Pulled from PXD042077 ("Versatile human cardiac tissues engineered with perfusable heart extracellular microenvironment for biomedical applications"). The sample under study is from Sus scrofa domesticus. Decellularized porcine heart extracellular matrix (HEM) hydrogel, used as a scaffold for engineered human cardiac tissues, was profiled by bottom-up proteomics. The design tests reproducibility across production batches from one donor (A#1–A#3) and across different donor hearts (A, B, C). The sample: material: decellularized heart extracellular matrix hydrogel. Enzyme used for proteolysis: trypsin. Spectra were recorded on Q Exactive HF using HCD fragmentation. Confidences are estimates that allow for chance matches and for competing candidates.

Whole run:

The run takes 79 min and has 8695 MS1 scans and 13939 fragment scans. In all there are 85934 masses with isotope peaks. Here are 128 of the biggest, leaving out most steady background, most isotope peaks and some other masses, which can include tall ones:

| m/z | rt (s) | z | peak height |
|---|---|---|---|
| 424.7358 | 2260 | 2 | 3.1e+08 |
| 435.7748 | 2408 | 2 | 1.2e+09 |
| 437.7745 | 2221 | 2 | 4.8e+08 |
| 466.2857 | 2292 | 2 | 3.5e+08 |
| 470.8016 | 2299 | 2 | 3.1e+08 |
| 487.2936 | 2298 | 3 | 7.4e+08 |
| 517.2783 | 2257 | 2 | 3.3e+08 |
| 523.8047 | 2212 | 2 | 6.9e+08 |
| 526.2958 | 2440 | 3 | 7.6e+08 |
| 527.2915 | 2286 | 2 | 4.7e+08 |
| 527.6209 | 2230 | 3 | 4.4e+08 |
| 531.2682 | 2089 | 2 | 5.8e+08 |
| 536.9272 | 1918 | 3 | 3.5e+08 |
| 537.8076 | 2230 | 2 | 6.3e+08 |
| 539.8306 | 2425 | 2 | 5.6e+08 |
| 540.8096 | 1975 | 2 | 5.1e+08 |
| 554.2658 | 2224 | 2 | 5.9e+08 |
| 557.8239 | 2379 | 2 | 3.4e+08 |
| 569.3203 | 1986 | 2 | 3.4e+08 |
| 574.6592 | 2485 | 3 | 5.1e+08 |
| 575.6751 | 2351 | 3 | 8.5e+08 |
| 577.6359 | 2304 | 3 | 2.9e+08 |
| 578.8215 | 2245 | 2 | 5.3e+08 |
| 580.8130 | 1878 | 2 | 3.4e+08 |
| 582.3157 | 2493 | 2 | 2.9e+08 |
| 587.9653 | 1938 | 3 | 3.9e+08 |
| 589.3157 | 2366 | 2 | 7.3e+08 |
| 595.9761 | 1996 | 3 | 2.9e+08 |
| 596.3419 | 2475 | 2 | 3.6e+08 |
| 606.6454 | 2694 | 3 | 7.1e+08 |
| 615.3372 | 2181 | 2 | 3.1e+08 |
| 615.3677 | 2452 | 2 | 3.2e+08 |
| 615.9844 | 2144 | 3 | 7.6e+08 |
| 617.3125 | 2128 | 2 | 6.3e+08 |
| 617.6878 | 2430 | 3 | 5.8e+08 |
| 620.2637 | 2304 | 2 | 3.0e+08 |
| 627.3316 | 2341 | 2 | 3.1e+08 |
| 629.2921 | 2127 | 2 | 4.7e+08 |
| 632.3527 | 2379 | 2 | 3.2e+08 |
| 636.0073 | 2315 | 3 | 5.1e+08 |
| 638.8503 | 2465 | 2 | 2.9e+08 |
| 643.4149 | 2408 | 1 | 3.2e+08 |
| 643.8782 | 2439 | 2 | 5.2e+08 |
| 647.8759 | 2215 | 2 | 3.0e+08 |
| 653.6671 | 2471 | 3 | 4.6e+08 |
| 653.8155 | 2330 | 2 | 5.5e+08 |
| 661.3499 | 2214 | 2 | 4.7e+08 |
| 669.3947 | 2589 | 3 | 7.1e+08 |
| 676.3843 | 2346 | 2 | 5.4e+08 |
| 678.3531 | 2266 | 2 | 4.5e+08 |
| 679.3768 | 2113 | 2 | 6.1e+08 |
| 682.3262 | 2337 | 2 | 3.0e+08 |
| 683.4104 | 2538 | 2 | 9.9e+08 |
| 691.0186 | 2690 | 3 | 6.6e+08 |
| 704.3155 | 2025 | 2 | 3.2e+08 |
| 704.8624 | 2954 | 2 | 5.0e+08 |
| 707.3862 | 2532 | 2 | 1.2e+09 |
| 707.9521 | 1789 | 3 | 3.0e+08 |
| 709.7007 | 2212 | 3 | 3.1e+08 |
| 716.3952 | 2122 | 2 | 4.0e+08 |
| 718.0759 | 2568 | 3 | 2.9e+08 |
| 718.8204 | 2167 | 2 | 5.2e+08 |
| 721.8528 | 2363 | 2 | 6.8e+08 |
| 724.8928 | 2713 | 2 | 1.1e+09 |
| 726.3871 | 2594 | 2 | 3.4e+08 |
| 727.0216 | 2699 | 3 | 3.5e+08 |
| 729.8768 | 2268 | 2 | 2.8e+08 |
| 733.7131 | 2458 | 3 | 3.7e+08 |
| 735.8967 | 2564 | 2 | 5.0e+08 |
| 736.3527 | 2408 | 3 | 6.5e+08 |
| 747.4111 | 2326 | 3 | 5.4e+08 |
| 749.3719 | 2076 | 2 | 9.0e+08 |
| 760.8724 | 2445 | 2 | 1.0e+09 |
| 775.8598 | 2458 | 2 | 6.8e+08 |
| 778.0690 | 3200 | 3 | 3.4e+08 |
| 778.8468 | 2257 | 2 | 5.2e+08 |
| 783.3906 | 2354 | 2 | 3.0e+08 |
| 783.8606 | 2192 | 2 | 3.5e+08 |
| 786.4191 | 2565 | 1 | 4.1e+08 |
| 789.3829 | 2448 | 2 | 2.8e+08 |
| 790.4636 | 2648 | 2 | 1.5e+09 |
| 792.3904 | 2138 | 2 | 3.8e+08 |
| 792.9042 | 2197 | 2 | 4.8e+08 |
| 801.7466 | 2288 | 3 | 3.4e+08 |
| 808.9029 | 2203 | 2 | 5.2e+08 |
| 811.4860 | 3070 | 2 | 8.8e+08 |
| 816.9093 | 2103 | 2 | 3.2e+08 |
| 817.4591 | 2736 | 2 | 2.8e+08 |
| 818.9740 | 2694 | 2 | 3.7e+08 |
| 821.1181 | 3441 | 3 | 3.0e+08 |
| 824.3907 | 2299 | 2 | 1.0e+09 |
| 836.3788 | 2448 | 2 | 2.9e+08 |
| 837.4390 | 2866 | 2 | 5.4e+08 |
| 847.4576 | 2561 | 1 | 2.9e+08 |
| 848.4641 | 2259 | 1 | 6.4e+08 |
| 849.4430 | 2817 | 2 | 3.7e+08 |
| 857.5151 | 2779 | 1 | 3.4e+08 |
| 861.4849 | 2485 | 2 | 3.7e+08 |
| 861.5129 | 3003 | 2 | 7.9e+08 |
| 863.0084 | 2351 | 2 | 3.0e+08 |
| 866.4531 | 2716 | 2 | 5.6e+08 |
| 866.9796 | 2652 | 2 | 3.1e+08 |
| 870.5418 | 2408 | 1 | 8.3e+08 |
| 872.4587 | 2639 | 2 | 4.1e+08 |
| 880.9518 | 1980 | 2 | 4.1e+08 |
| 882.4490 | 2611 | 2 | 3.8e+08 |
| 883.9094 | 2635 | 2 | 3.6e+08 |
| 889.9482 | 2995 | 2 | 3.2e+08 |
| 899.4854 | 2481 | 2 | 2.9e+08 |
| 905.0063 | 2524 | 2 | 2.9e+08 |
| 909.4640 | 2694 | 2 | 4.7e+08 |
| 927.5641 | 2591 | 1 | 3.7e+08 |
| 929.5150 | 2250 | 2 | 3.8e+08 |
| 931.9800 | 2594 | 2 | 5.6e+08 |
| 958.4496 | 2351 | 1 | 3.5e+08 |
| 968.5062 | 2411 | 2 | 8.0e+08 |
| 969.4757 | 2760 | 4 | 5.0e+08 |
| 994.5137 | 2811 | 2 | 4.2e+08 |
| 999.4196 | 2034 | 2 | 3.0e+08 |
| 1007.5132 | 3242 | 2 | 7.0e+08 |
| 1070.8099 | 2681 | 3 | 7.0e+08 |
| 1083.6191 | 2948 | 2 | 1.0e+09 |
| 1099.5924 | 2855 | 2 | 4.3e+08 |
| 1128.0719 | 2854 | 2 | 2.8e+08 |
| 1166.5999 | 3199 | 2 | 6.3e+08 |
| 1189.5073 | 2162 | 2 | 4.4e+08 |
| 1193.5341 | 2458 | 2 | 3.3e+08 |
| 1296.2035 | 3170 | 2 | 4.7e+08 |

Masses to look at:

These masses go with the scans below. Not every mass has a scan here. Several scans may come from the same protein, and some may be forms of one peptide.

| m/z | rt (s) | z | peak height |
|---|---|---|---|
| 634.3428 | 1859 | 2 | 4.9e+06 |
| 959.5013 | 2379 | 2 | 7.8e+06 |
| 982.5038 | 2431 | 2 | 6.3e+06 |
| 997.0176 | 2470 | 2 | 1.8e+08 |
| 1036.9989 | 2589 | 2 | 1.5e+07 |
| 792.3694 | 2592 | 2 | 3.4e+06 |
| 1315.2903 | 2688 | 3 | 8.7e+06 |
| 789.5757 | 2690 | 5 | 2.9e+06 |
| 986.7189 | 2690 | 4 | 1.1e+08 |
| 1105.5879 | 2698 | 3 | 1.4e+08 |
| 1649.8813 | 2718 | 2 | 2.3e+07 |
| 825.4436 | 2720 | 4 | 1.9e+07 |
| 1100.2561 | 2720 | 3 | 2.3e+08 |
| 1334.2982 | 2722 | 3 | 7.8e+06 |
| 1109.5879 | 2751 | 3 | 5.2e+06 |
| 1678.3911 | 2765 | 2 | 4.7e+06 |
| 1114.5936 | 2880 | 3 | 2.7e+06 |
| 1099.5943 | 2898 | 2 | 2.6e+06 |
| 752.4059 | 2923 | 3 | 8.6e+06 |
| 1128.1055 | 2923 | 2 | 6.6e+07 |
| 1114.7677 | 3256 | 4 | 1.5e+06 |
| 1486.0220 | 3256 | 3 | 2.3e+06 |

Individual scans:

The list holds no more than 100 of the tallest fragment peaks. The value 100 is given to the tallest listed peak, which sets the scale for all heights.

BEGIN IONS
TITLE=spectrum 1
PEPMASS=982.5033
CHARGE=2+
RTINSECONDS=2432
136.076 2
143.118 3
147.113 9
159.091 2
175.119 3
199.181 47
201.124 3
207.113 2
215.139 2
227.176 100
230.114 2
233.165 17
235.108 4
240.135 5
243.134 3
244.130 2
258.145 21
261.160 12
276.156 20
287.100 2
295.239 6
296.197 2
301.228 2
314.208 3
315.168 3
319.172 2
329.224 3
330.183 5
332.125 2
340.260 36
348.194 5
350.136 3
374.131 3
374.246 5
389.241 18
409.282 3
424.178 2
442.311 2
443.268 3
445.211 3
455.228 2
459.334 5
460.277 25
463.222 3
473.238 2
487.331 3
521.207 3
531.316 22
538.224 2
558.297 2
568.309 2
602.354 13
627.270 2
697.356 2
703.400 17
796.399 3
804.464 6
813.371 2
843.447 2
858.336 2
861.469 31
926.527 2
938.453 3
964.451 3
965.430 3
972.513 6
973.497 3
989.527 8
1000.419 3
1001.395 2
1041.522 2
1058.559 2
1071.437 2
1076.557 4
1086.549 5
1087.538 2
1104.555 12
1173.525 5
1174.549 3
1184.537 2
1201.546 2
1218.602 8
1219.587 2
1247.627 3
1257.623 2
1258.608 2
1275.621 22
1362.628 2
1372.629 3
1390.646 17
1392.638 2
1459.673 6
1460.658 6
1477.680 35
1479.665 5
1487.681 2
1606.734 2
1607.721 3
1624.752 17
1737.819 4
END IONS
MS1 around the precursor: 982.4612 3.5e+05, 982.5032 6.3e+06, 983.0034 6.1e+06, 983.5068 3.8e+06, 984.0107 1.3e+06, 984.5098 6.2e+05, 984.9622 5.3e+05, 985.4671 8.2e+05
Annotation:
  147.113 y1
  276.156 y2
  389.241 y3
  460.277 y4
  531.316 y5
  602.354 y6
  703.400 y7
  861.469 y9
  989.527 y10
  1104.555 y11
  1218.602 y12
  1275.621 y13
  1390.646 y14
  1477.680 y15
  1624.752 y16
  1737.819 y17
  227.176 b2
  340.260 b3
  487.331 b4
  258.145 y2-H2O
  1086.549 y11-H2O
  1087.538 y11-NH3
  1372.629 y14-H2O
  1459.673 y15-H2O
  1460.658 y15-NH3
  1606.734 y16-H2O
  1607.721 y16-NH3
  199.181 a2
  459.334 a4
  973.497 precursor-H2O 2+
  207.113 internal-FS-CO
  215.139 internal-IE-CO
  233.165 internal-LF-CO
  235.108 internal-FS
  243.134 internal-IE
  244.130 internal-TAA
  261.160 internal-LF
  287.100 internal-DGN
  315.168 internal-TAAA
  330.183 internal-LFS-H2O
  332.125 internal-FSD-H2O
  348.194 internal-LFS
  350.136 internal-FSD
  374.131 internal-SDGN
  374.246 internal-LLF
  463.222 internal-LFSD
Top candidate: LLLFSDGNS(+27.99)QGTTAAAIEK - 90%
Protein: Collagen alpha-1(VI) chain (A0A480QX91)

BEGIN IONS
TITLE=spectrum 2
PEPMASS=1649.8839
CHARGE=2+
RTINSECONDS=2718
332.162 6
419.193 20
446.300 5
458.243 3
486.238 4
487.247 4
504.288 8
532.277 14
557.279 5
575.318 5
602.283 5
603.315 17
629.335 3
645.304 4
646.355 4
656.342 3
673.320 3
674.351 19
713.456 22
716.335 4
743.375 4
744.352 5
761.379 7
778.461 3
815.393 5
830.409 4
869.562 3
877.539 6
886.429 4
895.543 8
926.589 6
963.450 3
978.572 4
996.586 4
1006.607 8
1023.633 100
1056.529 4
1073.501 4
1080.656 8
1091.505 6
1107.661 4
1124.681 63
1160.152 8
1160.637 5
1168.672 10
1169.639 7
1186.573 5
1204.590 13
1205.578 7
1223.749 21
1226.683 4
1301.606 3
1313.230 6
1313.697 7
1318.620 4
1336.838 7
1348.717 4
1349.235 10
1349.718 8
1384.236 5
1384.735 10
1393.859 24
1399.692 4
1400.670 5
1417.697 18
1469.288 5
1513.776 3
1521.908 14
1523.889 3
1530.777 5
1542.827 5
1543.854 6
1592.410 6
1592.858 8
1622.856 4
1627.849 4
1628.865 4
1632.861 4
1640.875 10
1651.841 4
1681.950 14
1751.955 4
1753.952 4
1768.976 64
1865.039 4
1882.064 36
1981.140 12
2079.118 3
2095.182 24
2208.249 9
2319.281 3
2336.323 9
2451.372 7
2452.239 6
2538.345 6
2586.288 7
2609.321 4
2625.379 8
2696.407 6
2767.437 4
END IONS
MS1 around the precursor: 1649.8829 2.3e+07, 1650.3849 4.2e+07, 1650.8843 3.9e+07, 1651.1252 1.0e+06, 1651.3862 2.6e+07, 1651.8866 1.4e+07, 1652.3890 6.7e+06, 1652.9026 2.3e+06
Annotation:
  446.300 y4
  713.456 y7
  869.562 y8
  926.589 y9
  1023.633 y10
  1124.681 y11
  1223.749 y12
  1336.838 y13
  1393.859 y14
  1521.908 y15
  1681.950 y16
  1768.976 y17
  1882.064 y18
  1981.140 y19
  2095.182 y20
  2208.249 y21
  2336.323 y22
  1168.672 y22 2+
  2451.372 y23
  2538.345 y24
  2625.379 y25
  1313.230 y25 2+
  2696.407 y26
  1348.717 y26 2+
  2767.437 y27
  1384.236 y27 2+
  1469.288 y29 2+
  1542.827 y30 2+
  419.193 b4
  532.277 b5
  603.315 b6
  674.351 b7
  761.379 b8
  963.450 b10
  1091.505 b11
  1204.590 b12
  1318.620 b13
  1417.697 b14
  1530.777 b15
  2586.288 b25
  1006.607 y10-NH3
  1107.661 y11-NH3
  1751.955 y17-NH3
  1865.039 y18-NH3
  2319.281 y22-NH3
  1160.152 y22-NH3 2+
  656.342 b7-H2O
  743.375 b8-H2O
  830.409 b9-H2O
  1073.501 b11-H2O
  1186.573 b12-H2O
  1301.606 b13-NH3
  1399.692 b14-H2O
  1400.670 b14-NH3
  1513.776 b15-NH3
  575.318 a6
  646.355 a7
  1640.875 precursor-H2O 2+
  1384.735 y27 2+ isotope
Top candidate: DVFGLAASSDQLNVISC(+57.02)QGLVTPGRPGISLVK - 99%
Protein: Collagen alpha-1(VI) chain (A0A480QX91)

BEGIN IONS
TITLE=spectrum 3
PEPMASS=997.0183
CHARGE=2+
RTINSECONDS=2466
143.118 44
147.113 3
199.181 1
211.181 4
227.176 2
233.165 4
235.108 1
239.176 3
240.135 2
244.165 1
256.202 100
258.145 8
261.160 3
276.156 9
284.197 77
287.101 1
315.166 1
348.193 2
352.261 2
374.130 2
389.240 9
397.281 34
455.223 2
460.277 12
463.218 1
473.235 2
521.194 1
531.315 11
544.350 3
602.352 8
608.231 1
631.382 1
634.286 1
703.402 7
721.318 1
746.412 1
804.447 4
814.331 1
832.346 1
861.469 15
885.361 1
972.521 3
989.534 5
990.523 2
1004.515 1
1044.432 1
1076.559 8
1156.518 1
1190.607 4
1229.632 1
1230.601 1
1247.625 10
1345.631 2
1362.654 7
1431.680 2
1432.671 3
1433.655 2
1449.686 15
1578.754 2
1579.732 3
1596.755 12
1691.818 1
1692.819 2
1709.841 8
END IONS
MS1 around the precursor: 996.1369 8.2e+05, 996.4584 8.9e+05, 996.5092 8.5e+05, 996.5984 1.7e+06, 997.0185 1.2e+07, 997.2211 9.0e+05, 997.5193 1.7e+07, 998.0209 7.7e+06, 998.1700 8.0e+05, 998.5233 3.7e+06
Relative to scan 1, the neutral mass is about 29.03 Da heavier. Shared peaks include that scan's y2, y3, y4, y5, y6, y7, y9 and y10. Moved by the same mass: scan 1's y12 to 1247.625 (y13 here).
Annotation:
  147.113 y1
  276.156 y2
  389.240 y3
  460.277 y4
  531.315 y5
  602.352 y6
  703.402 y7
  804.447 y8
  861.469 y9
  989.534 y10
  1076.559 y11
  1190.607 y12
  1247.625 y13
  1362.654 y14
  1449.686 y15
  1596.755 y16
  1709.841 y17
  284.197 b2
  397.281 b3
  544.350 b4
  631.382 b5
  746.412 b6
  1004.515 b9
  258.145 y2-H2O
  1230.601 y13-NH3
  1345.631 y14-NH3
  1431.680 y15-H2O
  1578.754 y16-H2O
  1579.732 y16-NH3
  1691.818 y17-H2O
  1692.819 y17-NH3
  143.118 a1
  256.202 a2
  199.181 internal-LL-CO
  227.176 internal-LL
  233.165 internal-LF-CO
  235.108 internal-FS
  261.160 internal-LF
  287.101 internal-DGN
  315.166 internal-TAAA
  348.193 internal-LFS
  374.130 internal-SDGN
  463.218 internal-LFSD
Top candidate: (+57.02)-LLLFSDGNSQGTTAAAIEK - 65%
Protein: Collagen alpha-1(VI) chain (A0A480QX91), if the peptide is right

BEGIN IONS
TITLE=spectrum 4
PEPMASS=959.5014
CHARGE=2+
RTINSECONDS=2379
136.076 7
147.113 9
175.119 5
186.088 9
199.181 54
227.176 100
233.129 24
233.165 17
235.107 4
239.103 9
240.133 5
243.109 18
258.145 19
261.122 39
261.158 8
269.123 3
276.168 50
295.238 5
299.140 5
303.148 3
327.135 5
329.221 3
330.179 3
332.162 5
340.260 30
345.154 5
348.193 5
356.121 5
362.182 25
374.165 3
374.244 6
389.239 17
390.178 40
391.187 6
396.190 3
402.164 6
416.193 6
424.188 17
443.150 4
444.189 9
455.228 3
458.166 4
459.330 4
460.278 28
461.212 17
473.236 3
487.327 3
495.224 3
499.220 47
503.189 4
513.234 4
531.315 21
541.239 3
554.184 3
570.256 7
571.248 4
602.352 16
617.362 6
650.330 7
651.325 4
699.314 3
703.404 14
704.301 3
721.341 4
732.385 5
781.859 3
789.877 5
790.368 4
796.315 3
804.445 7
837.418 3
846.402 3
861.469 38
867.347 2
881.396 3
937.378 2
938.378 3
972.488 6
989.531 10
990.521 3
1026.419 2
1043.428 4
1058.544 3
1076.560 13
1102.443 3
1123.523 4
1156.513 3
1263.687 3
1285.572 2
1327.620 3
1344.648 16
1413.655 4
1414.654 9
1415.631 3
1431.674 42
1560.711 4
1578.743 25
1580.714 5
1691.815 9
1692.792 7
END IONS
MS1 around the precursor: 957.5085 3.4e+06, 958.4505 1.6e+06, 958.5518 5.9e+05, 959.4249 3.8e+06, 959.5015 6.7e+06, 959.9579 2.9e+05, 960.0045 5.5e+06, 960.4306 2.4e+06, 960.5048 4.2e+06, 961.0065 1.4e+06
Compared with scan 1, the neutral mass is about 46.00 Da lighter. The peaks in common include scan 1's y1, y3, y4, y5, y6, y7, y9 and y10. Moved by the same mass: scan 1's y14 to 1344.648, y15 to 1431.674, y16 to 1578.743, y17 to 1691.815.
Annotation:
  147.113 y1
  389.239 y3
  460.278 y4
  531.315 y5
  602.352 y6
  703.404 y7
  804.445 y8
  861.469 y9
  989.531 y10
  1076.560 y11
  1344.648 y14
  1431.674 y15
  1578.743 y16
  789.877 y16 2+
  1691.815 y17
  227.176 b2
  340.260 b3
  487.327 b4
  258.145 y2-H2O
  1058.544 y11-H2O
  1327.620 y14-NH3
  1413.655 y15-H2O
  1414.654 y15-NH3
  837.418 y17-H2O 2+
  199.181 a2
  459.330 a4
  186.088 internal-QG
  233.165 internal-LF-CO
  235.107 internal-FS
  261.158 internal-LF
  330.179 internal-LFS-H2O
  348.193 internal-LFS
  356.121 internal-SD(-18.01)GN
  374.165 internal-SQGT
  374.244 internal-LLF
Top candidate: LLLFSD(-18.01)GNSQGTTAAAIEK - 85%
Protein: Collagen alpha-1(VI) chain (A0A480QX91)

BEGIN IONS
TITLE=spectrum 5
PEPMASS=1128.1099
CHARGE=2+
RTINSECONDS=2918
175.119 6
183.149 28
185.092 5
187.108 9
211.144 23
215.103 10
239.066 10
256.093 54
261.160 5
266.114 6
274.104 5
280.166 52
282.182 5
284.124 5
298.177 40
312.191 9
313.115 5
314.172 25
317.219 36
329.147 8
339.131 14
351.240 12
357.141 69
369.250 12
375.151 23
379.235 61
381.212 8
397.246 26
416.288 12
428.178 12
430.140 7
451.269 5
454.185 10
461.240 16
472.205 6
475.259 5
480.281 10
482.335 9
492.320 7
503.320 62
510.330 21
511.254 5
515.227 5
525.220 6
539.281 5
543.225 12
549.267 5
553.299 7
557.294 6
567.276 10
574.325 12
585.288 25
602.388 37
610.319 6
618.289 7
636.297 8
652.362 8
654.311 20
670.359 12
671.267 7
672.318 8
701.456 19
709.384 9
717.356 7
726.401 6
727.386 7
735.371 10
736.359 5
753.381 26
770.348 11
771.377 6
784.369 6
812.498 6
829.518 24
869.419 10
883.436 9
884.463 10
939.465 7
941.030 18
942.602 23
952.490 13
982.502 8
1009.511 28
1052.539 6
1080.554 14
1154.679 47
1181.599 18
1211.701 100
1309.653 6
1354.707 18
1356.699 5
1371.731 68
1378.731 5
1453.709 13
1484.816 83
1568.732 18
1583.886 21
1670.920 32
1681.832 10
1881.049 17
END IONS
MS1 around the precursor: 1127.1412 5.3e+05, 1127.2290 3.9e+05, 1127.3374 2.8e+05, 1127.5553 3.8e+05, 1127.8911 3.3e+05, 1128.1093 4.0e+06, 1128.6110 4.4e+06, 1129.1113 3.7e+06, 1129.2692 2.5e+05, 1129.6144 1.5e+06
Annotation:
  317.219 y3
  416.288 y4
  503.320 y5
  602.388 y6
  701.456 y7
  829.518 y8
  942.602 y9
  1154.679 y11
  1211.701 y12
  1371.731 y13
  1484.816 y14
  1583.886 y15
  1670.920 y16
  1881.049 y18
  941.030 y18 2+
  274.104 b2
  375.151 b3
  472.205 b4
  585.288 b5
  672.318 b6
  1354.707 y13-NH3
  256.093 b2-H2O
  357.141 b3-H2O
  567.276 b5-H2O
  654.311 b6-H2O
  753.381 b7-H2O
  557.294 a5
  183.149 internal-PL-CO
  187.108 internal-SV
  211.144 internal-PL
  280.166 internal-PLS-H2O
  298.177 internal-PLS
  312.191 internal-TPL
  397.246 internal-PLSV
  430.140 internal-C(+57.02)GPD
  510.330 internal-PLSVL
  553.299 internal-PDIQV
  670.359 internal-PLSVLC(+57.02)
Top candidate: (+57.02)-DTTPLSVLC(+57.02)GPDIQVVSVGIK - 60%; or D(+57.02)TTPLSVLC(+57.02)GPDIQVVSVGIK - 5%
Protein: Collagen alpha-1(VI) chain (A0A480QX91), if the peptide is right

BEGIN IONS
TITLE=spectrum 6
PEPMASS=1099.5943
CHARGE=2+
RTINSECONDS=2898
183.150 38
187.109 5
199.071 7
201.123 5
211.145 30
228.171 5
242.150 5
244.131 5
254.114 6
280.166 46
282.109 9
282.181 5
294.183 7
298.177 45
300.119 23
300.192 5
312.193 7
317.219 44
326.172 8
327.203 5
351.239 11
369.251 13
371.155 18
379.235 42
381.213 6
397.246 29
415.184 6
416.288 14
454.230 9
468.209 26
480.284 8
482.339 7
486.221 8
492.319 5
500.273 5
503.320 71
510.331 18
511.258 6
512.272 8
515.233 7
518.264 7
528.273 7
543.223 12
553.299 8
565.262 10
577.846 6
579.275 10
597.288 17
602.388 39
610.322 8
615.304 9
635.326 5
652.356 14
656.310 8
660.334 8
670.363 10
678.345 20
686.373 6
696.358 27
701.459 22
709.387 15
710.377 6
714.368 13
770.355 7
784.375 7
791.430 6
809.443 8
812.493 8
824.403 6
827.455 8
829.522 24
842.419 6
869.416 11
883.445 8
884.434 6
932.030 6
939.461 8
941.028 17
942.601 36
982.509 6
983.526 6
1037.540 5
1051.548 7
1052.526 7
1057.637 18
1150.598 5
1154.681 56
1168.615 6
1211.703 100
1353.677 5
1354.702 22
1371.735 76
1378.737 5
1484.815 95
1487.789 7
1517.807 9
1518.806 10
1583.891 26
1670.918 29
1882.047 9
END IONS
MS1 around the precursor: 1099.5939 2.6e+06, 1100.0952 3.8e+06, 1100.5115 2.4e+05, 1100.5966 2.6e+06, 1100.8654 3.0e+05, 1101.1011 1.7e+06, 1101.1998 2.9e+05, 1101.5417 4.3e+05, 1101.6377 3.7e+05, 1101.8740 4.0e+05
Annotation:
  317.219 y3
  416.288 y4
  503.320 y5
  602.388 y6
  701.459 y7
  829.522 y8
  942.601 y9
  1057.637 y10
  1154.681 y11
  577.846 y11 2+
  1211.703 y12
  1371.735 y13
  686.373 y13 2+
  1484.815 y14
  1583.891 y15
  1670.918 y16
  941.028 y18 2+
  415.184 b4
  528.273 b5
  615.304 b6
  714.368 b7
  827.455 b8
  300.192 y3-NH3
  812.493 y8-NH3
  1354.702 y13-NH3
  932.030 y18-H2O 2+
  199.071 b2-H2O
  300.119 b3-H2O
  597.288 b6-H2O
  696.358 b7-H2O
  809.443 b8-H2O
  500.273 a5
  183.150 internal-PL-CO
  187.109 internal-SV
  201.123 internal-LS
  211.145 internal-PL
  242.150 internal-IQ
  244.131 internal-SVG
  280.166 internal-PLS-H2O
  294.183 internal-TPL-H2O
  298.177 internal-PLS
  312.193 internal-TPL
  326.172 internal-PDI
  327.203 internal-QVV
  397.246 internal-PLSV
  454.230 internal-PDIQ
  510.331 internal-PLSVL
  553.299 internal-PDIQV
  670.363 internal-PLSVLC(+57.02)
Top candidate: DTTPLSVLC(+57.02)GPDIQVVSVGIK - 99%
Protein: Collagen alpha-1(VI) chain (A0A480QX91)

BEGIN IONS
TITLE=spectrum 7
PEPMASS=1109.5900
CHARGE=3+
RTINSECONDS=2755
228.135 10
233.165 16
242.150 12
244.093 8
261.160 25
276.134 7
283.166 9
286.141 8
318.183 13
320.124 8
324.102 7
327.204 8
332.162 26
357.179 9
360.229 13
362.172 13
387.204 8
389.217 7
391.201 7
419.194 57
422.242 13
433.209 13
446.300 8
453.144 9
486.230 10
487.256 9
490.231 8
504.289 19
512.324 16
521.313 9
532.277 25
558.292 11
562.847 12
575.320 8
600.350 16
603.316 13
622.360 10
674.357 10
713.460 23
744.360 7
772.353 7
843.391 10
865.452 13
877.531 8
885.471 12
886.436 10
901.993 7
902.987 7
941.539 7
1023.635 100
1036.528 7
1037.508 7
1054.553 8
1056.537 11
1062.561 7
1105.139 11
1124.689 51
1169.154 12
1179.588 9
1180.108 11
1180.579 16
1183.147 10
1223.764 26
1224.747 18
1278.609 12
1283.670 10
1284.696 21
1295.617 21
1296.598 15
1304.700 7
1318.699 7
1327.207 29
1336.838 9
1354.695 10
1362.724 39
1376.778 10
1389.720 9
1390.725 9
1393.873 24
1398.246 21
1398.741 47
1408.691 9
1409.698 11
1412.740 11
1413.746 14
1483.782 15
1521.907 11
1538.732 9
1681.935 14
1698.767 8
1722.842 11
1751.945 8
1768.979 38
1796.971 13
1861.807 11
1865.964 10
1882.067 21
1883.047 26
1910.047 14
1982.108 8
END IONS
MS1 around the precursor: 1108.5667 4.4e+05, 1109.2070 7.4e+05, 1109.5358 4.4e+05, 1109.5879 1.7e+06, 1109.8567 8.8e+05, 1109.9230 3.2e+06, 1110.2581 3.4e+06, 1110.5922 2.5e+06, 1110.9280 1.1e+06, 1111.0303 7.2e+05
Annotation:
  446.300 y4
  713.460 y7
  1023.635 y10
  512.324 y10 2+
  1124.689 y11
  562.847 y11 2+
  1223.764 y12
  1336.838 y13
  1393.873 y14
  1521.907 y15
  1681.935 y16
  1768.979 y17
  1882.067 y18
  941.539 y18 2+
  1327.207 y25 2+
  1362.724 y26 2+
  1398.246 y27 2+
  362.172 b3
  419.194 b4
  532.277 b5
  603.316 b6
  674.357 b7
  1751.945 y17-NH3
  1318.699 y25-NH3 2+
  1389.720 y27-NH3 2+
  391.201 a4
  575.320 a6
  228.135 internal-LN
  242.150 internal-QL
  244.093 internal-DQ
  318.183 internal-FGL
  327.204 internal-LNV
  357.179 internal-DQL
  389.217 internal-FGLA
  1398.741 y27 2+ isotope
Top candidate: DVFGLAASS(+27.99)DQLNVISC(+57.02)QGLVTPGRPGISLVK - 45%; or DVFGLAAS(+27.99)SDQLNVISC(+57.02)QGLVTPGRPGISLVK - 40%
Protein: Collagen alpha-1(VI) chain (A0A480QX91)

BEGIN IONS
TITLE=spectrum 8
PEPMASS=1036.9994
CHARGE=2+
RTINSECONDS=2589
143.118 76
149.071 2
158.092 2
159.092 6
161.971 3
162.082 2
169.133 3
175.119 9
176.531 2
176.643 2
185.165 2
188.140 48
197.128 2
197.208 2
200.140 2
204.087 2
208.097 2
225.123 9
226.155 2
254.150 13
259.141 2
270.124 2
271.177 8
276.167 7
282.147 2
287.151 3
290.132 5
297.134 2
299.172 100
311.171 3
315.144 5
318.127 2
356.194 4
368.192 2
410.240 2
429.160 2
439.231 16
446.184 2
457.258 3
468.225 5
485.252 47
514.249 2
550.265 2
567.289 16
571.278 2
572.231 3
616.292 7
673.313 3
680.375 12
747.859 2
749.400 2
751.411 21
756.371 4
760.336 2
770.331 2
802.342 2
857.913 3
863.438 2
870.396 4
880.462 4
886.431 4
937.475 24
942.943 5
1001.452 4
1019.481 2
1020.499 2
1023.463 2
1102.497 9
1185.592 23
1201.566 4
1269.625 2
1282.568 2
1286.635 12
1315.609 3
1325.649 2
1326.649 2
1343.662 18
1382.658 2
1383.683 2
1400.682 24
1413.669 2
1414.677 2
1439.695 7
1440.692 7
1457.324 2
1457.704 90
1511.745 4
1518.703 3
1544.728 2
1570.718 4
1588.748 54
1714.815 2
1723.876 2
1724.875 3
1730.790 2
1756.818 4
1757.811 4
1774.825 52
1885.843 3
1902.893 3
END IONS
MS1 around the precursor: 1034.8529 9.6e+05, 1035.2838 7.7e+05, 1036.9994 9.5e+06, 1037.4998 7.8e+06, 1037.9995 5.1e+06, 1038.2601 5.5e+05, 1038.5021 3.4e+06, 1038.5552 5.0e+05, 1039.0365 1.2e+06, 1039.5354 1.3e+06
Annotation:
  175.119 y1
  276.167 y2
  439.231 y3
  567.289 y4
  680.375 y5
  751.411 y6
  880.462 y7
  937.475 y8
  1185.592 y10
  1286.635 y11
  1343.662 y12
  1400.682 y13
  1457.704 y14
  1588.748 y15
  1774.825 y16
  1902.893 y17
  299.172 b2
  485.252 b3
  616.292 b4
  673.313 b5
  158.092 y1-NH3
  259.141 y2-NH3
  550.265 y4-NH3
  1325.649 y12-H2O
  1439.695 y14-H2O
  1756.818 y16-H2O
  1757.811 y16-NH3
  1885.843 y17-NH3
  942.943 y17-H2O 2+
  282.147 b2-NH3
  468.225 b3-NH3
  770.331 b7-NH3
  870.396 b8-H2O
  143.118 a1
  271.177 a2
  457.258 a3
  287.151 internal-QW-CO
  290.132 internal-WM-CO
  315.144 internal-QW
  318.127 internal-WM
  446.184 internal-QWM
  159.092 immonium W
  1326.649 y12-H2O isotope
  1440.692 y14-H2O isotope
Top candidate: (+57.02)-LQWMGGGTFTGEALQYTR - 65%
Protein: Collagen alpha-1(VI) chain (A0A480QX91), if the peptide is right

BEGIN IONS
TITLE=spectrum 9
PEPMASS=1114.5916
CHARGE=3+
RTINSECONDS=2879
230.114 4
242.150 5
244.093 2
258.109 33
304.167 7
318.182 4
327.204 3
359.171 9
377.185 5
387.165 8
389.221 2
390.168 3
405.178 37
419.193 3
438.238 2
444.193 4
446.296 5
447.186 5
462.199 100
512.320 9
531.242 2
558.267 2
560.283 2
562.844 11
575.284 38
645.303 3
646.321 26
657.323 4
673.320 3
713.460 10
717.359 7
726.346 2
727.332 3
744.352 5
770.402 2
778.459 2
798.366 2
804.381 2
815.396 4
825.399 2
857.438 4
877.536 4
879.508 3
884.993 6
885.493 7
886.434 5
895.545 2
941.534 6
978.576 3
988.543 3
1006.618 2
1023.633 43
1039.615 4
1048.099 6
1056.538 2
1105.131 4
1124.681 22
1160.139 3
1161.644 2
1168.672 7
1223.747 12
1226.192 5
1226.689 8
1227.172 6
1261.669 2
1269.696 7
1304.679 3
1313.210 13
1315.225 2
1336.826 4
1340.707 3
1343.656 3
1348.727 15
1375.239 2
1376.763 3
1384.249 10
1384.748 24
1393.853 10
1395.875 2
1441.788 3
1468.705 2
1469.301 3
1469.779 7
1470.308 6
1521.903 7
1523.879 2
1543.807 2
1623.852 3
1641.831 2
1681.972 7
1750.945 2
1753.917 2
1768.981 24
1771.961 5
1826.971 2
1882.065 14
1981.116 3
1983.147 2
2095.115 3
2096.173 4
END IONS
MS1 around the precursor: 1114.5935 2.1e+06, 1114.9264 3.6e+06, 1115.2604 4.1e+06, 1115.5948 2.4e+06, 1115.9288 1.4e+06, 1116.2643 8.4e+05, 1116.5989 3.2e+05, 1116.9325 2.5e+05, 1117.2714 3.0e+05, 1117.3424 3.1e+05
Relative to scan 2, the neutral mass is about 43.00 Da heavier. Recurring here: scan 2's y17, y18, y19, y22 2+, y25 2+, y26 2+, y27 2+ and y29 2+. Shifted by that mass: that scan's b4 to 462.199, b5 to 575.284, b6 to 646.321, b7 to 717.359.
Annotation:
  446.296 y4
  713.460 y7
  1023.633 y10
  512.320 y10 2+
  1124.681 y11
  562.844 y11 2+
  1223.747 y12
  1336.826 y13
  1393.853 y14
  1521.903 y15
  1768.981 y17
  884.993 y17 2+
  1882.065 y18
  941.534 y18 2+
  1981.116 y19
  1048.099 y20 2+
  1168.672 y22 2+
  1269.696 y24 2+
  1313.210 y25 2+
  1348.727 y26 2+
  1384.249 y27 2+
  1469.301 y29 2+
  258.109 b2
  405.178 b3
  462.199 b4
  575.284 b5
  646.321 b6
  717.359 b7
  1006.618 y10-NH3
  1160.139 y22-NH3 2+
  1375.239 y27-H2O 2+
  387.165 b3-H2O
  444.193 b4-H2O
  230.114 a2
  377.185 a3
  242.150 internal-QL
  244.093 internal-DQ
  304.167 internal-VFG
  318.182 internal-FGL
  327.204 internal-LNV
  389.221 internal-FGLA
  885.493 y17 2+ isotope
  1384.748 y27 2+ isotope
Top candidate: (+43.01)-DVFGLAASSDQLNVISC(+57.02)QGLVTPGRPGISLVK - 90%
Protein: Collagen alpha-1(VI) chain (A0A480QX91)

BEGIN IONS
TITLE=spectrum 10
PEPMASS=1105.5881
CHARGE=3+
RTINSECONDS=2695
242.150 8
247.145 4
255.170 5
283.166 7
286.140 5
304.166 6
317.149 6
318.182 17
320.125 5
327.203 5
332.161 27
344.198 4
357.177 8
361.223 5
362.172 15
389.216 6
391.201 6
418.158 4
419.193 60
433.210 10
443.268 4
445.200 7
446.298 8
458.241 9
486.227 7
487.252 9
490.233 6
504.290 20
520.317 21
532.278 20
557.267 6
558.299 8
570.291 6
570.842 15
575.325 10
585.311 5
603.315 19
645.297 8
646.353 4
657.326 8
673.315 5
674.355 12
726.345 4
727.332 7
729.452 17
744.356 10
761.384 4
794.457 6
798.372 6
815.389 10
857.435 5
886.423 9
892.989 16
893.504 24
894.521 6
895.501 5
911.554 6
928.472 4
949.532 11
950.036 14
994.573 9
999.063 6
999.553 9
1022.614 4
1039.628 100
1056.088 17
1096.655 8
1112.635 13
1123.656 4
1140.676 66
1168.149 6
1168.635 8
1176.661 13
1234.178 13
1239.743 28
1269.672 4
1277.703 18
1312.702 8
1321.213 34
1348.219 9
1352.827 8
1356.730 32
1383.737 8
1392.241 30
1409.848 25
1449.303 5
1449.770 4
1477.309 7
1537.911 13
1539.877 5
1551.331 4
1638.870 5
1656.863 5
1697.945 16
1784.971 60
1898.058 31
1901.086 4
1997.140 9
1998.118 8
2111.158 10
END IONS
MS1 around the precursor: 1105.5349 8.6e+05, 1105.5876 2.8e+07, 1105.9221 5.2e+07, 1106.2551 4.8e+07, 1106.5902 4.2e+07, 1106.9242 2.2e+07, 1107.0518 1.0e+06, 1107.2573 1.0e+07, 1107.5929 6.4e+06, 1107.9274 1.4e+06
Relative to scan 2, the neutral mass is about 15.99 Da heavier. The peaks in common include that scan's b4, b5, b6, b7, b8 and y4. Moved by the same mass: that scan's y7 to 729.452, y10 to 1039.628, y11 to 1140.676, y12 to 1239.743, y13 to 1352.827.
Annotation:
  446.298 y4
  729.452 y7
  1039.628 y10
  520.317 y10 2+
  1140.676 y11
  570.842 y11 2+
  1239.743 y12
  1352.827 y13
  1409.848 y14
  1537.911 y15
  1697.945 y16
  1784.971 y17
  892.989 y17 2+
  1898.058 y18
  949.532 y18 2+
  1997.140 y19
  999.063 y19 2+
  2111.158 y20
  1056.088 y20 2+
  1112.635 y21 2+
  1176.661 y22 2+
  1234.178 y23 2+
  1321.213 y25 2+
  1356.730 y26 2+
  1392.241 y27 2+
  362.172 b3
  419.193 b4
  532.278 b5
  603.315 b6
  674.355 b7
  761.384 b8
  1123.656 y11-NH3
  1168.149 y22-NH3 2+
  1312.702 y25-NH3 2+
  1348.219 y26-NH3 2+
  1383.737 y27-NH3 2+
  391.201 a4
  646.353 a7
  242.150 internal-QL
  247.145 internal-VF
  304.166 internal-VFG
  317.149 internal-AASS
  318.182 internal-FGL
  327.203 internal-LNV
  357.177 internal-DQL
  389.216 internal-FGLA
  418.158 internal-SSDQ
  950.036 y18 2+ isotope
Top candidate: DVFGLAASSDQLNVISC(+57.02)QGLVTPGRP(+15.99)GISLVK - 70%
Protein: Collagen alpha-1(VI) chain (A0A480QX91), if the peptide is right

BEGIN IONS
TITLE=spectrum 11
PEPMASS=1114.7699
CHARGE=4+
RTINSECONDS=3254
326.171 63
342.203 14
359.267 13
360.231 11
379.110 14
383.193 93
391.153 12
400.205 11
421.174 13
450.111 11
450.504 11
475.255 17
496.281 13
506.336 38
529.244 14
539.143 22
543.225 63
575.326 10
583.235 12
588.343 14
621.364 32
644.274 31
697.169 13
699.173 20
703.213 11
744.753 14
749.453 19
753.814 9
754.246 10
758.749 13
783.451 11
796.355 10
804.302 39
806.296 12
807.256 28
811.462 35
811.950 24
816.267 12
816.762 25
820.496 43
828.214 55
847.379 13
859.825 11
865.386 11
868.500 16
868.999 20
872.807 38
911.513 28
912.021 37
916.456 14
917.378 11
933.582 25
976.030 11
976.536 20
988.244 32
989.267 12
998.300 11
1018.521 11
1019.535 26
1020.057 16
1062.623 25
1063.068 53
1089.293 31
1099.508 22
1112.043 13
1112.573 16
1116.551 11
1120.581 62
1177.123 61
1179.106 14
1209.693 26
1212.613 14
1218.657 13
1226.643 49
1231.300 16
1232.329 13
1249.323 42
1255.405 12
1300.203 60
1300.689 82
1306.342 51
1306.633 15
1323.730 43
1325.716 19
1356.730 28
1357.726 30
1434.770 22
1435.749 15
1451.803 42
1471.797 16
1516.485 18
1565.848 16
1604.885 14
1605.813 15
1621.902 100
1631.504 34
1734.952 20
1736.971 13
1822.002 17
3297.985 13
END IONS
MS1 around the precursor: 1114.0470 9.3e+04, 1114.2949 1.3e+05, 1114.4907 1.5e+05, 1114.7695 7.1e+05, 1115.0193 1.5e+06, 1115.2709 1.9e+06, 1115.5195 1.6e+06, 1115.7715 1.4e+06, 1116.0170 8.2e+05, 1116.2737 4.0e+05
Annotation:
  359.267 y3
  506.336 y4
  621.364 y5
  749.453 y6
  820.496 y7
  933.582 y8
  1062.623 y9
  1209.693 y10
  1323.730 y11
  1451.803 y12
  1621.902 y14
  811.462 y14 2+
  1734.952 y15
  1822.002 y16
  911.513 y16 2+
  976.030 y17 2+
  1019.535 y18 2+
  1063.068 y19 2+
  1120.581 y20 2+
  1177.123 y21 2+
  1226.643 y22 2+
  1300.203 y23 2+
  1356.730 y24 2+
  1306.633 y34 3+
  379.110 b3
  539.143 b4
  699.173 b5
  828.214 b6
  988.244 b7
  1089.293 b8
  1249.323 b9
  1306.342 b10
  1516.485 b12
  1631.504 b13
  1434.770 y12-NH3
  1604.885 y14-NH3
  1231.300 b9-H2O
  326.171 internal-PID
  342.203 internal-IDI
  360.231 internal-LFV
  383.193 internal-GPID
  450.111 internal-C(+57.02)C(+57.02)E
  475.255 internal-FVLD
  912.021 y16 2+ isotope
  976.536 y17 2+ isotope
Top candidate: MC(+57.02)SC(+57.02)C(+57.02)EC(+57.02)TC(+57.02)GPIDILFVLDSSESIGLQNFEIAKDFIVK - 99%
Protein: Collagen alpha-1(VI) chain (A0A480QX91)

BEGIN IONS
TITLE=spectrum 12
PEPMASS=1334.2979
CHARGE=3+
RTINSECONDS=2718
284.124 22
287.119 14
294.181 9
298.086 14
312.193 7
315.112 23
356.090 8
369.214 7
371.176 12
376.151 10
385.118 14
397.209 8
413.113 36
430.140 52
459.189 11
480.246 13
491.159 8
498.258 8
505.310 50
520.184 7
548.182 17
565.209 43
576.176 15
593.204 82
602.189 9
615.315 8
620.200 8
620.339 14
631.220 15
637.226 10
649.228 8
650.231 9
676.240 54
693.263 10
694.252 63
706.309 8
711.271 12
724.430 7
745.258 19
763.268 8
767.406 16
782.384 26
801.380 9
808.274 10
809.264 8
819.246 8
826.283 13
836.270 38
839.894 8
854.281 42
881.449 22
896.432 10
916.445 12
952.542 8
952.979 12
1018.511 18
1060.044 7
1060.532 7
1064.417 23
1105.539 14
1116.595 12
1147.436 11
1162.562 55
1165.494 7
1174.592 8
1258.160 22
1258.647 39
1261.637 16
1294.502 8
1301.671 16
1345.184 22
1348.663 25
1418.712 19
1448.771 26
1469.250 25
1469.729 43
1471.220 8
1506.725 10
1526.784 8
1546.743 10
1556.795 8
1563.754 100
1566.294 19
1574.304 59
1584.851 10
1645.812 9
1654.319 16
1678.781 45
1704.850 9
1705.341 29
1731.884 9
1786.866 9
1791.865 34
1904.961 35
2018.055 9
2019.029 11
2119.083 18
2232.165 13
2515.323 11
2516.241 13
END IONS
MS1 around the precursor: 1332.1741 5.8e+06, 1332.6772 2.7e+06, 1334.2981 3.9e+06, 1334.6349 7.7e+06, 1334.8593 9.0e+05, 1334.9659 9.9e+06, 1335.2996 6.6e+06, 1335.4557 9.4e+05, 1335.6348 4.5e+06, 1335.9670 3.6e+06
Annotation:
  505.310 y4
  620.339 y5
  767.406 y6
  881.449 y7
  1018.511 y8
  1105.539 y9
  1162.562 y10
  1261.637 y11
  1348.663 y12
  1506.725 y14
  1563.754 y15
  782.384 y15 2+
  1678.781 y16
  839.894 y16 2+
  1791.865 y17
  896.432 y17 2+
  1904.961 y18
  952.979 y18 2+
  2119.083 y20
  1060.044 y20 2+
  2232.165 y21
  1116.595 y21 2+
  1301.671 y25 2+
  1345.184 y26 2+
  1418.712 y27 2+
  1574.304 y30 2+
  1654.319 y31 2+
  1704.850 y32 2+
  315.112 b2
  430.140 b3
  593.204 b4
  694.252 b5
  854.281 b6
  1064.417 b8
  1645.812 y31-NH3 2+
  676.240 b5-H2O
  836.270 b6-H2O
  287.119 a2
  565.209 a4
  826.283 a6
  284.124 internal-PAD
  294.181 internal-PIT-H2O
  312.193 internal-PIT
  371.176 internal-C(+57.02)PI
  376.151 internal-PDY
  397.209 internal-PADI
  498.258 internal-PADIT
  637.226 internal-PDYTC(+57.02)
  1705.341 y32 2+ isotope
Top candidate: (+57.02)-C(+57.02)PDYTC(+57.02)PITFSSPADITILLDGSASVGSHNFDTTKR - 65%
Protein: Collagen alpha-1(VI) chain (A0A480QX91), if the peptide is right

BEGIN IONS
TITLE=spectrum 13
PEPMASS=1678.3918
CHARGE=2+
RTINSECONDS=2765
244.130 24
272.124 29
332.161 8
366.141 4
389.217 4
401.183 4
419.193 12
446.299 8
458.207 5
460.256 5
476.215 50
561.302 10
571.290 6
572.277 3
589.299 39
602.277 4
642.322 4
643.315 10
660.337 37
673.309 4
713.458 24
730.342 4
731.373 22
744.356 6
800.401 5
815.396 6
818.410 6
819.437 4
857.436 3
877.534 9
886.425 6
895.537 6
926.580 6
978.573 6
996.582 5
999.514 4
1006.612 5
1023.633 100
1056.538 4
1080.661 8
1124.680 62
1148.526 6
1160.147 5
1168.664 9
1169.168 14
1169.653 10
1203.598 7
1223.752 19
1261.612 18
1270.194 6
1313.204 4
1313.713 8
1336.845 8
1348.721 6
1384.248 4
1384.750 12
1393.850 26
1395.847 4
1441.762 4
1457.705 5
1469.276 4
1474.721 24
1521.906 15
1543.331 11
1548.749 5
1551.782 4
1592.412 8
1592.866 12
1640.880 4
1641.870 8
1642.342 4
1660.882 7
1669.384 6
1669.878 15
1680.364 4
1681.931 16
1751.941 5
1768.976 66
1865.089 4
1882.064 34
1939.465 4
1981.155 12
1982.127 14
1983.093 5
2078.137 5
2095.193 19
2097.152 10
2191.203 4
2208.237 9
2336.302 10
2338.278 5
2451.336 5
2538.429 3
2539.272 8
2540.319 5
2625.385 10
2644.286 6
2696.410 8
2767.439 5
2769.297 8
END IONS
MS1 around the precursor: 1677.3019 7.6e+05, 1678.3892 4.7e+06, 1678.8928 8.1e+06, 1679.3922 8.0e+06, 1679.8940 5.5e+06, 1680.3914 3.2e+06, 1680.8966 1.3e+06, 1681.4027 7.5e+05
Compared with scan 2, this peptide measures about 57.02 Da heavier. Recurring here: that scan's y23, y25, y25 2+, y26, y26 2+, y27, y27 2+ and y29 2+. Moved by the same mass: scan 2's b4 to 476.215, b5 to 589.299, b6 to 660.337, b7 to 731.373, b8 to 818.410.
Annotation:
  446.299 y4
  713.458 y7
  926.580 y9
  1023.633 y10
  1124.680 y11
  1223.752 y12
  1336.845 y13
  1393.850 y14
  1521.906 y15
  1681.931 y16
  1768.976 y17
  1882.064 y18
  1981.155 y19
  2095.193 y20
  2208.237 y21
  2336.302 y22
  1168.664 y22 2+
  2451.336 y23
  2625.385 y25
  1313.204 y25 2+
  2696.410 y26
  1348.721 y26 2+
  2767.439 y27
  1384.248 y27 2+
  1469.276 y29 2+
  272.124 b2
  419.193 b3
  476.215 b4
  589.299 b5
  660.337 b6
  731.373 b7
  818.410 b8
  1148.526 b11
  1261.612 b12
  1474.721 b14
  1006.612 y10-NH3
  1751.941 y17-NH3
  2078.137 y20-NH3
  2191.203 y21-NH3
  1160.147 y22-NH3 2+
  401.183 b3-H2O
  458.207 b4-H2O
  571.290 b5-H2O
  642.322 b6-H2O
  800.401 b8-H2O
  1457.705 b14-NH3
  244.130 a2
  561.302 a5
  1669.384 precursor-H2O 2+
  1669.878 precursor-NH3 2+
  389.217 internal-FGLA
  1169.168 y22 2+ isotope
  1313.713 y25 2+ isotope
  1384.750 y27 2+ isotope
Top candidate: (+57.02)-DVFGLAASSDQLNVISC(+57.02)QGLVTPGRPGISLVK - 70%
Protein: Collagen alpha-1(VI) chain (A0A480QX91), if the peptide is right

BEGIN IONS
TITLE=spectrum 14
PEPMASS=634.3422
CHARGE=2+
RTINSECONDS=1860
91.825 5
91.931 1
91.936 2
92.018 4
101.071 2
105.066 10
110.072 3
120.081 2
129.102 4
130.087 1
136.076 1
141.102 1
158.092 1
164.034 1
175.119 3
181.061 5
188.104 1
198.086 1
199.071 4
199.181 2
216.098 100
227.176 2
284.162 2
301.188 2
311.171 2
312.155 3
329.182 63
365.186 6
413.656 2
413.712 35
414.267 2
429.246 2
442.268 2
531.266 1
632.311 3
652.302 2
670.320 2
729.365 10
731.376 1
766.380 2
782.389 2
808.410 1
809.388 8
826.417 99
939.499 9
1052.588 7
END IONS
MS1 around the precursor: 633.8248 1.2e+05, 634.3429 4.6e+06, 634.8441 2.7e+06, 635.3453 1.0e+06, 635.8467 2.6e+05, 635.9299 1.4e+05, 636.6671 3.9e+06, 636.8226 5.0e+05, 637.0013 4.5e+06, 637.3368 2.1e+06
Annotation:
  175.119 y1
  531.266 y4
  632.311 y5
  729.365 y6
  365.186 y6 2+
  826.417 y7
  413.712 y7 2+
  939.499 y8
  1052.588 y9
  216.098 b2
  329.182 b3
  442.268 b4
  158.092 y1-NH3
  808.410 y7-H2O
  809.388 y7-NH3
  198.086 b2-H2O
  199.071 b2-NH3
  311.171 b3-H2O
  312.155 b3-NH3
  188.104 a2
  301.188 a3
  199.181 internal-LL-CO
  227.176 internal-LL
  652.302 internal-PPTQNN
  101.071 immonium Q
Top candidate: SQLLPPTQNNR - 99%
Protein: Collagen alpha-1(VI) chain (A0A480QX91)

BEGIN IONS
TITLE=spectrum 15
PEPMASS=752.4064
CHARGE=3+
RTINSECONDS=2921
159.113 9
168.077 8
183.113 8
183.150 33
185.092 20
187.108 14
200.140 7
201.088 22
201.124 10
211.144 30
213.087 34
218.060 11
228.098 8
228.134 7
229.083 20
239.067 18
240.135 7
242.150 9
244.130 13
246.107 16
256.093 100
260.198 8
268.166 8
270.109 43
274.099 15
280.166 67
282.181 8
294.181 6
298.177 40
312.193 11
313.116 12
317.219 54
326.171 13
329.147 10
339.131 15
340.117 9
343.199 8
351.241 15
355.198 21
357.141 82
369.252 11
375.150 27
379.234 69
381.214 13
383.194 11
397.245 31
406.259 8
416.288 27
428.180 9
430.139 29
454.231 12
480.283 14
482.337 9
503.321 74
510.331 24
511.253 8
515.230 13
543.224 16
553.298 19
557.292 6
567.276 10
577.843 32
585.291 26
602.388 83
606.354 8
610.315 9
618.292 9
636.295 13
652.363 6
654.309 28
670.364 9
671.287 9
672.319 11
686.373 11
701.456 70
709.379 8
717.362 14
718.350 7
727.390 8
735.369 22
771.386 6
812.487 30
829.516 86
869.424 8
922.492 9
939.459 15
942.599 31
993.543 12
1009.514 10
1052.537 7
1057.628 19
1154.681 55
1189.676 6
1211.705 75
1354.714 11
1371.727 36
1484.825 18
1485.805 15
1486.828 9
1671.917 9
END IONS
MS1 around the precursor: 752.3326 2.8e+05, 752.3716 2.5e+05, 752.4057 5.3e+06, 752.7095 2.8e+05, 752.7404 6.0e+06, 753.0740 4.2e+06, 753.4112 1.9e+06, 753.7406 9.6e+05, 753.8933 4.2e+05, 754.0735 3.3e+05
Against scan 6, this peptide measures about 57.02 Da heavier. The peaks in common include scan 6's y9, y10, y11, y11 2+, y12, y13, y13 2+ and y14. Moved by the same mass: that scan's b5 to 585.291, b6 to 672.319, b7 to 771.386.
Annotation:
  260.198 y2
  317.219 y3
  159.113 y3 2+
  416.288 y4
  503.321 y5
  602.388 y6
  701.456 y7
  829.516 y8
  942.599 y9
  1057.628 y10
  1154.681 y11
  577.843 y11 2+
  1211.705 y12
  606.354 y12 2+
  1371.727 y13
  686.373 y13 2+
  1484.825 y14
  375.150 b3
  585.291 b5
  672.319 b6
  771.386 b7
  812.487 y8-NH3
  406.259 y8-H2O 2+
  1354.714 y13-NH3
  256.093 b2-H2O
  357.141 b3-H2O
  567.276 b5-H2O
  654.309 b6-H2O
  246.107 a2
  557.292 a5
  183.113 internal-LS-H2O
  183.150 internal-PL-CO
  185.092 internal-PD-CO
  187.108 internal-SV
  200.140 internal-QV-CO
  201.124 internal-LS
  211.144 internal-PL
  213.087 internal-PD
  218.060 internal-C(+57.02)G
  228.134 internal-QV
  242.150 internal-IQ
  244.130 internal-SVG
  270.109 internal-GPD
  280.166 internal-PLS-H2O
  294.181 internal-TPL-H2O
  298.177 internal-PLS
  312.193 internal-TPL
  326.171 internal-PDI
  343.199 internal-VSVG
  383.194 internal-GPDI
  397.245 internal-PLSV
  430.139 internal-C(+57.02)GPD
  454.231 internal-PDIQ
  510.331 internal-PLSVL
  553.298 internal-PDIQV
  670.364 internal-PLSVLC(+57.02)
Top candidate: (+57.02)-DTTPLSVLC(+57.02)GPDIQVVSVGIK - 65%
Protein: Collagen alpha-1(VI) chain (A0A480QX91), if the peptide is right

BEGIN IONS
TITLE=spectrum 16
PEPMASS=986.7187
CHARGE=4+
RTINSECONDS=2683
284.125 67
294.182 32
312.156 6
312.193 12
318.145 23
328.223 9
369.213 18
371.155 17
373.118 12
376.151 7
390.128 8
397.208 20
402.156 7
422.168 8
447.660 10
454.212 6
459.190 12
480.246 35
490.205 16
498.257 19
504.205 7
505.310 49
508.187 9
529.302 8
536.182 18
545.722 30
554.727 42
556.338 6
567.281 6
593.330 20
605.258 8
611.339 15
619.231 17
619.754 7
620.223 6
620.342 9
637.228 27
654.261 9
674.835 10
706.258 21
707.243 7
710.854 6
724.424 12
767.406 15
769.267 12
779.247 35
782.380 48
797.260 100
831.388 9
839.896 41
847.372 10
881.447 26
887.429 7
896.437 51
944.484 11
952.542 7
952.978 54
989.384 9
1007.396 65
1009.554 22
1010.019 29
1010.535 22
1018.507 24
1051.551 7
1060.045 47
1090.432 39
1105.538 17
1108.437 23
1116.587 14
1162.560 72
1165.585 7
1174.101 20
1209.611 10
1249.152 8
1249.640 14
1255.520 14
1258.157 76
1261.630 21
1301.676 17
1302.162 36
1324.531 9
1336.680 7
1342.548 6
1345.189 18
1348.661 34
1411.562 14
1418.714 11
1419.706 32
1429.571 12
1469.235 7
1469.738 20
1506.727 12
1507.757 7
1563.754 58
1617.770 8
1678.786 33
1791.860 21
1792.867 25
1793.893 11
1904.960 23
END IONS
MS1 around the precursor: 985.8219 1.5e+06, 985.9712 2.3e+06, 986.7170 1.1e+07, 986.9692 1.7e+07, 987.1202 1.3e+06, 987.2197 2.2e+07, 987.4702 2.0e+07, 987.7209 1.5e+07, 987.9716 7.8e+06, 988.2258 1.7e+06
Annotation:
  505.310 y4
  620.342 y5
  767.406 y6
  881.447 y7
  1018.507 y8
  1105.538 y9
  1162.560 y10
  1261.630 y11
  1348.661 y12
  674.835 y12 2+
  1419.706 y13
  1506.727 y14
  1563.754 y15
  782.380 y15 2+
  1678.786 y16
  839.896 y16 2+
  1791.860 y17
  896.437 y17 2+
  1904.960 y18
  952.978 y18 2+
  1060.045 y20 2+
  1116.587 y21 2+
  1174.101 y22 2+
  1209.611 y23 2+
  1258.157 y24 2+
  1345.189 y26 2+
  1418.714 y27 2+
  1469.235 y28 2+
  373.118 b3
  536.182 b4
  637.228 b5
  797.260 b6
  1007.396 b8
  1108.437 b9
  1255.520 b10
  1342.548 b11
  1429.571 b12
  831.388 y16-NH3 2+
  887.429 y17-H2O 2+
  1165.585 y22-NH3 2+
  1249.152 y24-H2O 2+
  1249.640 y24-NH3 2+
  779.247 b6-H2O
  989.384 b8-H2O
  1090.432 b9-H2O
  1324.531 b11-H2O
  1411.562 b12-H2O
  508.187 a4
  769.267 a6
  284.125 internal-PAD
  294.182 internal-PIT-H2O
  312.193 internal-PIT
  328.223 internal-ITI
  371.155 internal-SPAD
  376.151 internal-PDY
  397.208 internal-PADI
  498.257 internal-PADIT
  611.339 internal-PADITI
  1469.738 y28 2+ isotope
  1792.867 y17 isotope
Top candidate: C(+57.02)PDYTC(+57.02)PITFSSPADITILLDGSASVGSHNFDTTKR - 90%; or PC(+57.02)DYTC(+57.02)PITFSSPADITILLDGSASVGSHNFDTTKR - 10%
Protein: Collagen alpha-1(VI) chain (A0A480QX91)

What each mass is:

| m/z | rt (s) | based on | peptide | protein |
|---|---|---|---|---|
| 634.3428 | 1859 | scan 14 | SQLLPPTQNNR | Collagen alpha-1(VI) chain (A0A480QX91) |
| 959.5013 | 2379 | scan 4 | LLLFSD(-18.01)GNSQGTTAAAIEK | Collagen alpha-1(VI) chain (A0A480QX91) |
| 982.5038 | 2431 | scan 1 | LLLFSDGNS(+27.99)QGTTAAAIEK | Collagen alpha-1(VI) chain (A0A480QX91) |
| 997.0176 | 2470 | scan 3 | (+57.02)-LLLFSDGNSQGTTAAAIEK (uncertain) | Collagen alpha-1(VI) chain (A0A480QX91), if the peptide is right |
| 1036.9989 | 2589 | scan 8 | (+57.02)-LQWMGGGTFTGEALQYTR (uncertain) | Collagen alpha-1(VI) chain (A0A480QX91), if the peptide is right |
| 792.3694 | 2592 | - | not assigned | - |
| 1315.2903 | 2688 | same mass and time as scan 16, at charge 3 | C(+57.02)PDYTC(+57.02)PITFSSPADITILLDGSASVGSHNFDTTKR | Collagen alpha-1(VI) chain (A0A480QX91) |
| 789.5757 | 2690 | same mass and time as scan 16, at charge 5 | C(+57.02)PDYTC(+57.02)PITFSSPADITILLDGSASVGSHNFDTTKR | Collagen alpha-1(VI) chain (A0A480QX91) |
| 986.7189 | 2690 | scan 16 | C(+57.02)PDYTC(+57.02)PITFSSPADITILLDGSASVGSHNFDTTKR | Collagen alpha-1(VI) chain (A0A480QX91) |
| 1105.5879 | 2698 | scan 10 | DVFGLAASSDQLNVISC(+57.02)QGLVTPGRP(+15.99)GISLVK (uncertain) | Collagen alpha-1(VI) chain (A0A480QX91), if the peptide is right |
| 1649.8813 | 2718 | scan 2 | DVFGLAASSDQLNVISC(+57.02)QGLVTPGRPGISLVK | Collagen alpha-1(VI) chain (A0A480QX91) |
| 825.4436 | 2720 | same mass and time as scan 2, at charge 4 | DVFGLAASSDQLNVISC(+57.02)QGLVTPGRPGISLVK | Collagen alpha-1(VI) chain (A0A480QX91) |
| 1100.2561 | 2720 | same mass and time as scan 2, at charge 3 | DVFGLAASSDQLNVISC(+57.02)QGLVTPGRPGISLVK | Collagen alpha-1(VI) chain (A0A480QX91) |
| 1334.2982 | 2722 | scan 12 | (+57.02)-C(+57.02)PDYTC(+57.02)PITFSSPADITILLDGSASVGSHNFDTTKR (uncertain) | Collagen alpha-1(VI) chain (A0A480QX91), if the peptide is right |
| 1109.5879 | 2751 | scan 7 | DVFGLAASS(+27.99)DQLNVISC(+57.02)QGLVTPGRPGISLVK (site uncertain) | Collagen alpha-1(VI) chain (A0A480QX91) |
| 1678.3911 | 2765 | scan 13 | (+57.02)-DVFGLAASSDQLNVISC(+57.02)QGLVTPGRPGISLVK (uncertain) | Collagen alpha-1(VI) chain (A0A480QX91), if the peptide is right |
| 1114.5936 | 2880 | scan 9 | (+43.01)-DVFGLAASSDQLNVISC(+57.02)QGLVTPGRPGISLVK | Collagen alpha-1(VI) chain (A0A480QX91) |
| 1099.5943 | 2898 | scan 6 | DTTPLSVLC(+57.02)GPDIQVVSVGIK | Collagen alpha-1(VI) chain (A0A480QX91) |
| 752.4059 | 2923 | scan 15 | (+57.02)-DTTPLSVLC(+57.02)GPDIQVVSVGIK (uncertain) | Collagen alpha-1(VI) chain (A0A480QX91), if the peptide is right |
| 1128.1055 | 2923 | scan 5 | (+57.02)-DTTPLSVLC(+57.02)GPDIQVVSVGIK (uncertain) | Collagen alpha-1(VI) chain (A0A480QX91), if the peptide is right |
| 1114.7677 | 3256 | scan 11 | MC(+57.02)SC(+57.02)C(+57.02)EC(+57.02)TC(+57.02)GPIDILFVLDSSESIGLQNFEIAKDFIVK | Collagen alpha-1(VI) chain (A0A480QX91) |
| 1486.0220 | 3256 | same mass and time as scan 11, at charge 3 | MC(+57.02)SC(+57.02)C(+57.02)EC(+57.02)TC(+57.02)GPIDILFVLDSSESIGLQNFEIAKDFIVK | Collagen alpha-1(VI) chain (A0A480QX91) |

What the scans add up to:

- Scans 1, 2, 4, 6, 7, 9, 11, 14 and 16: 6 peptides of Collagen alpha-1(VI) chain (A0A480QX91). These scans cover residues 725-762, 834-844, 859-911, 936-971 and 1060-1078 of its 1149 residues. Scans 3, 5, 8, 10, 12, 13 and 15 may belong here too.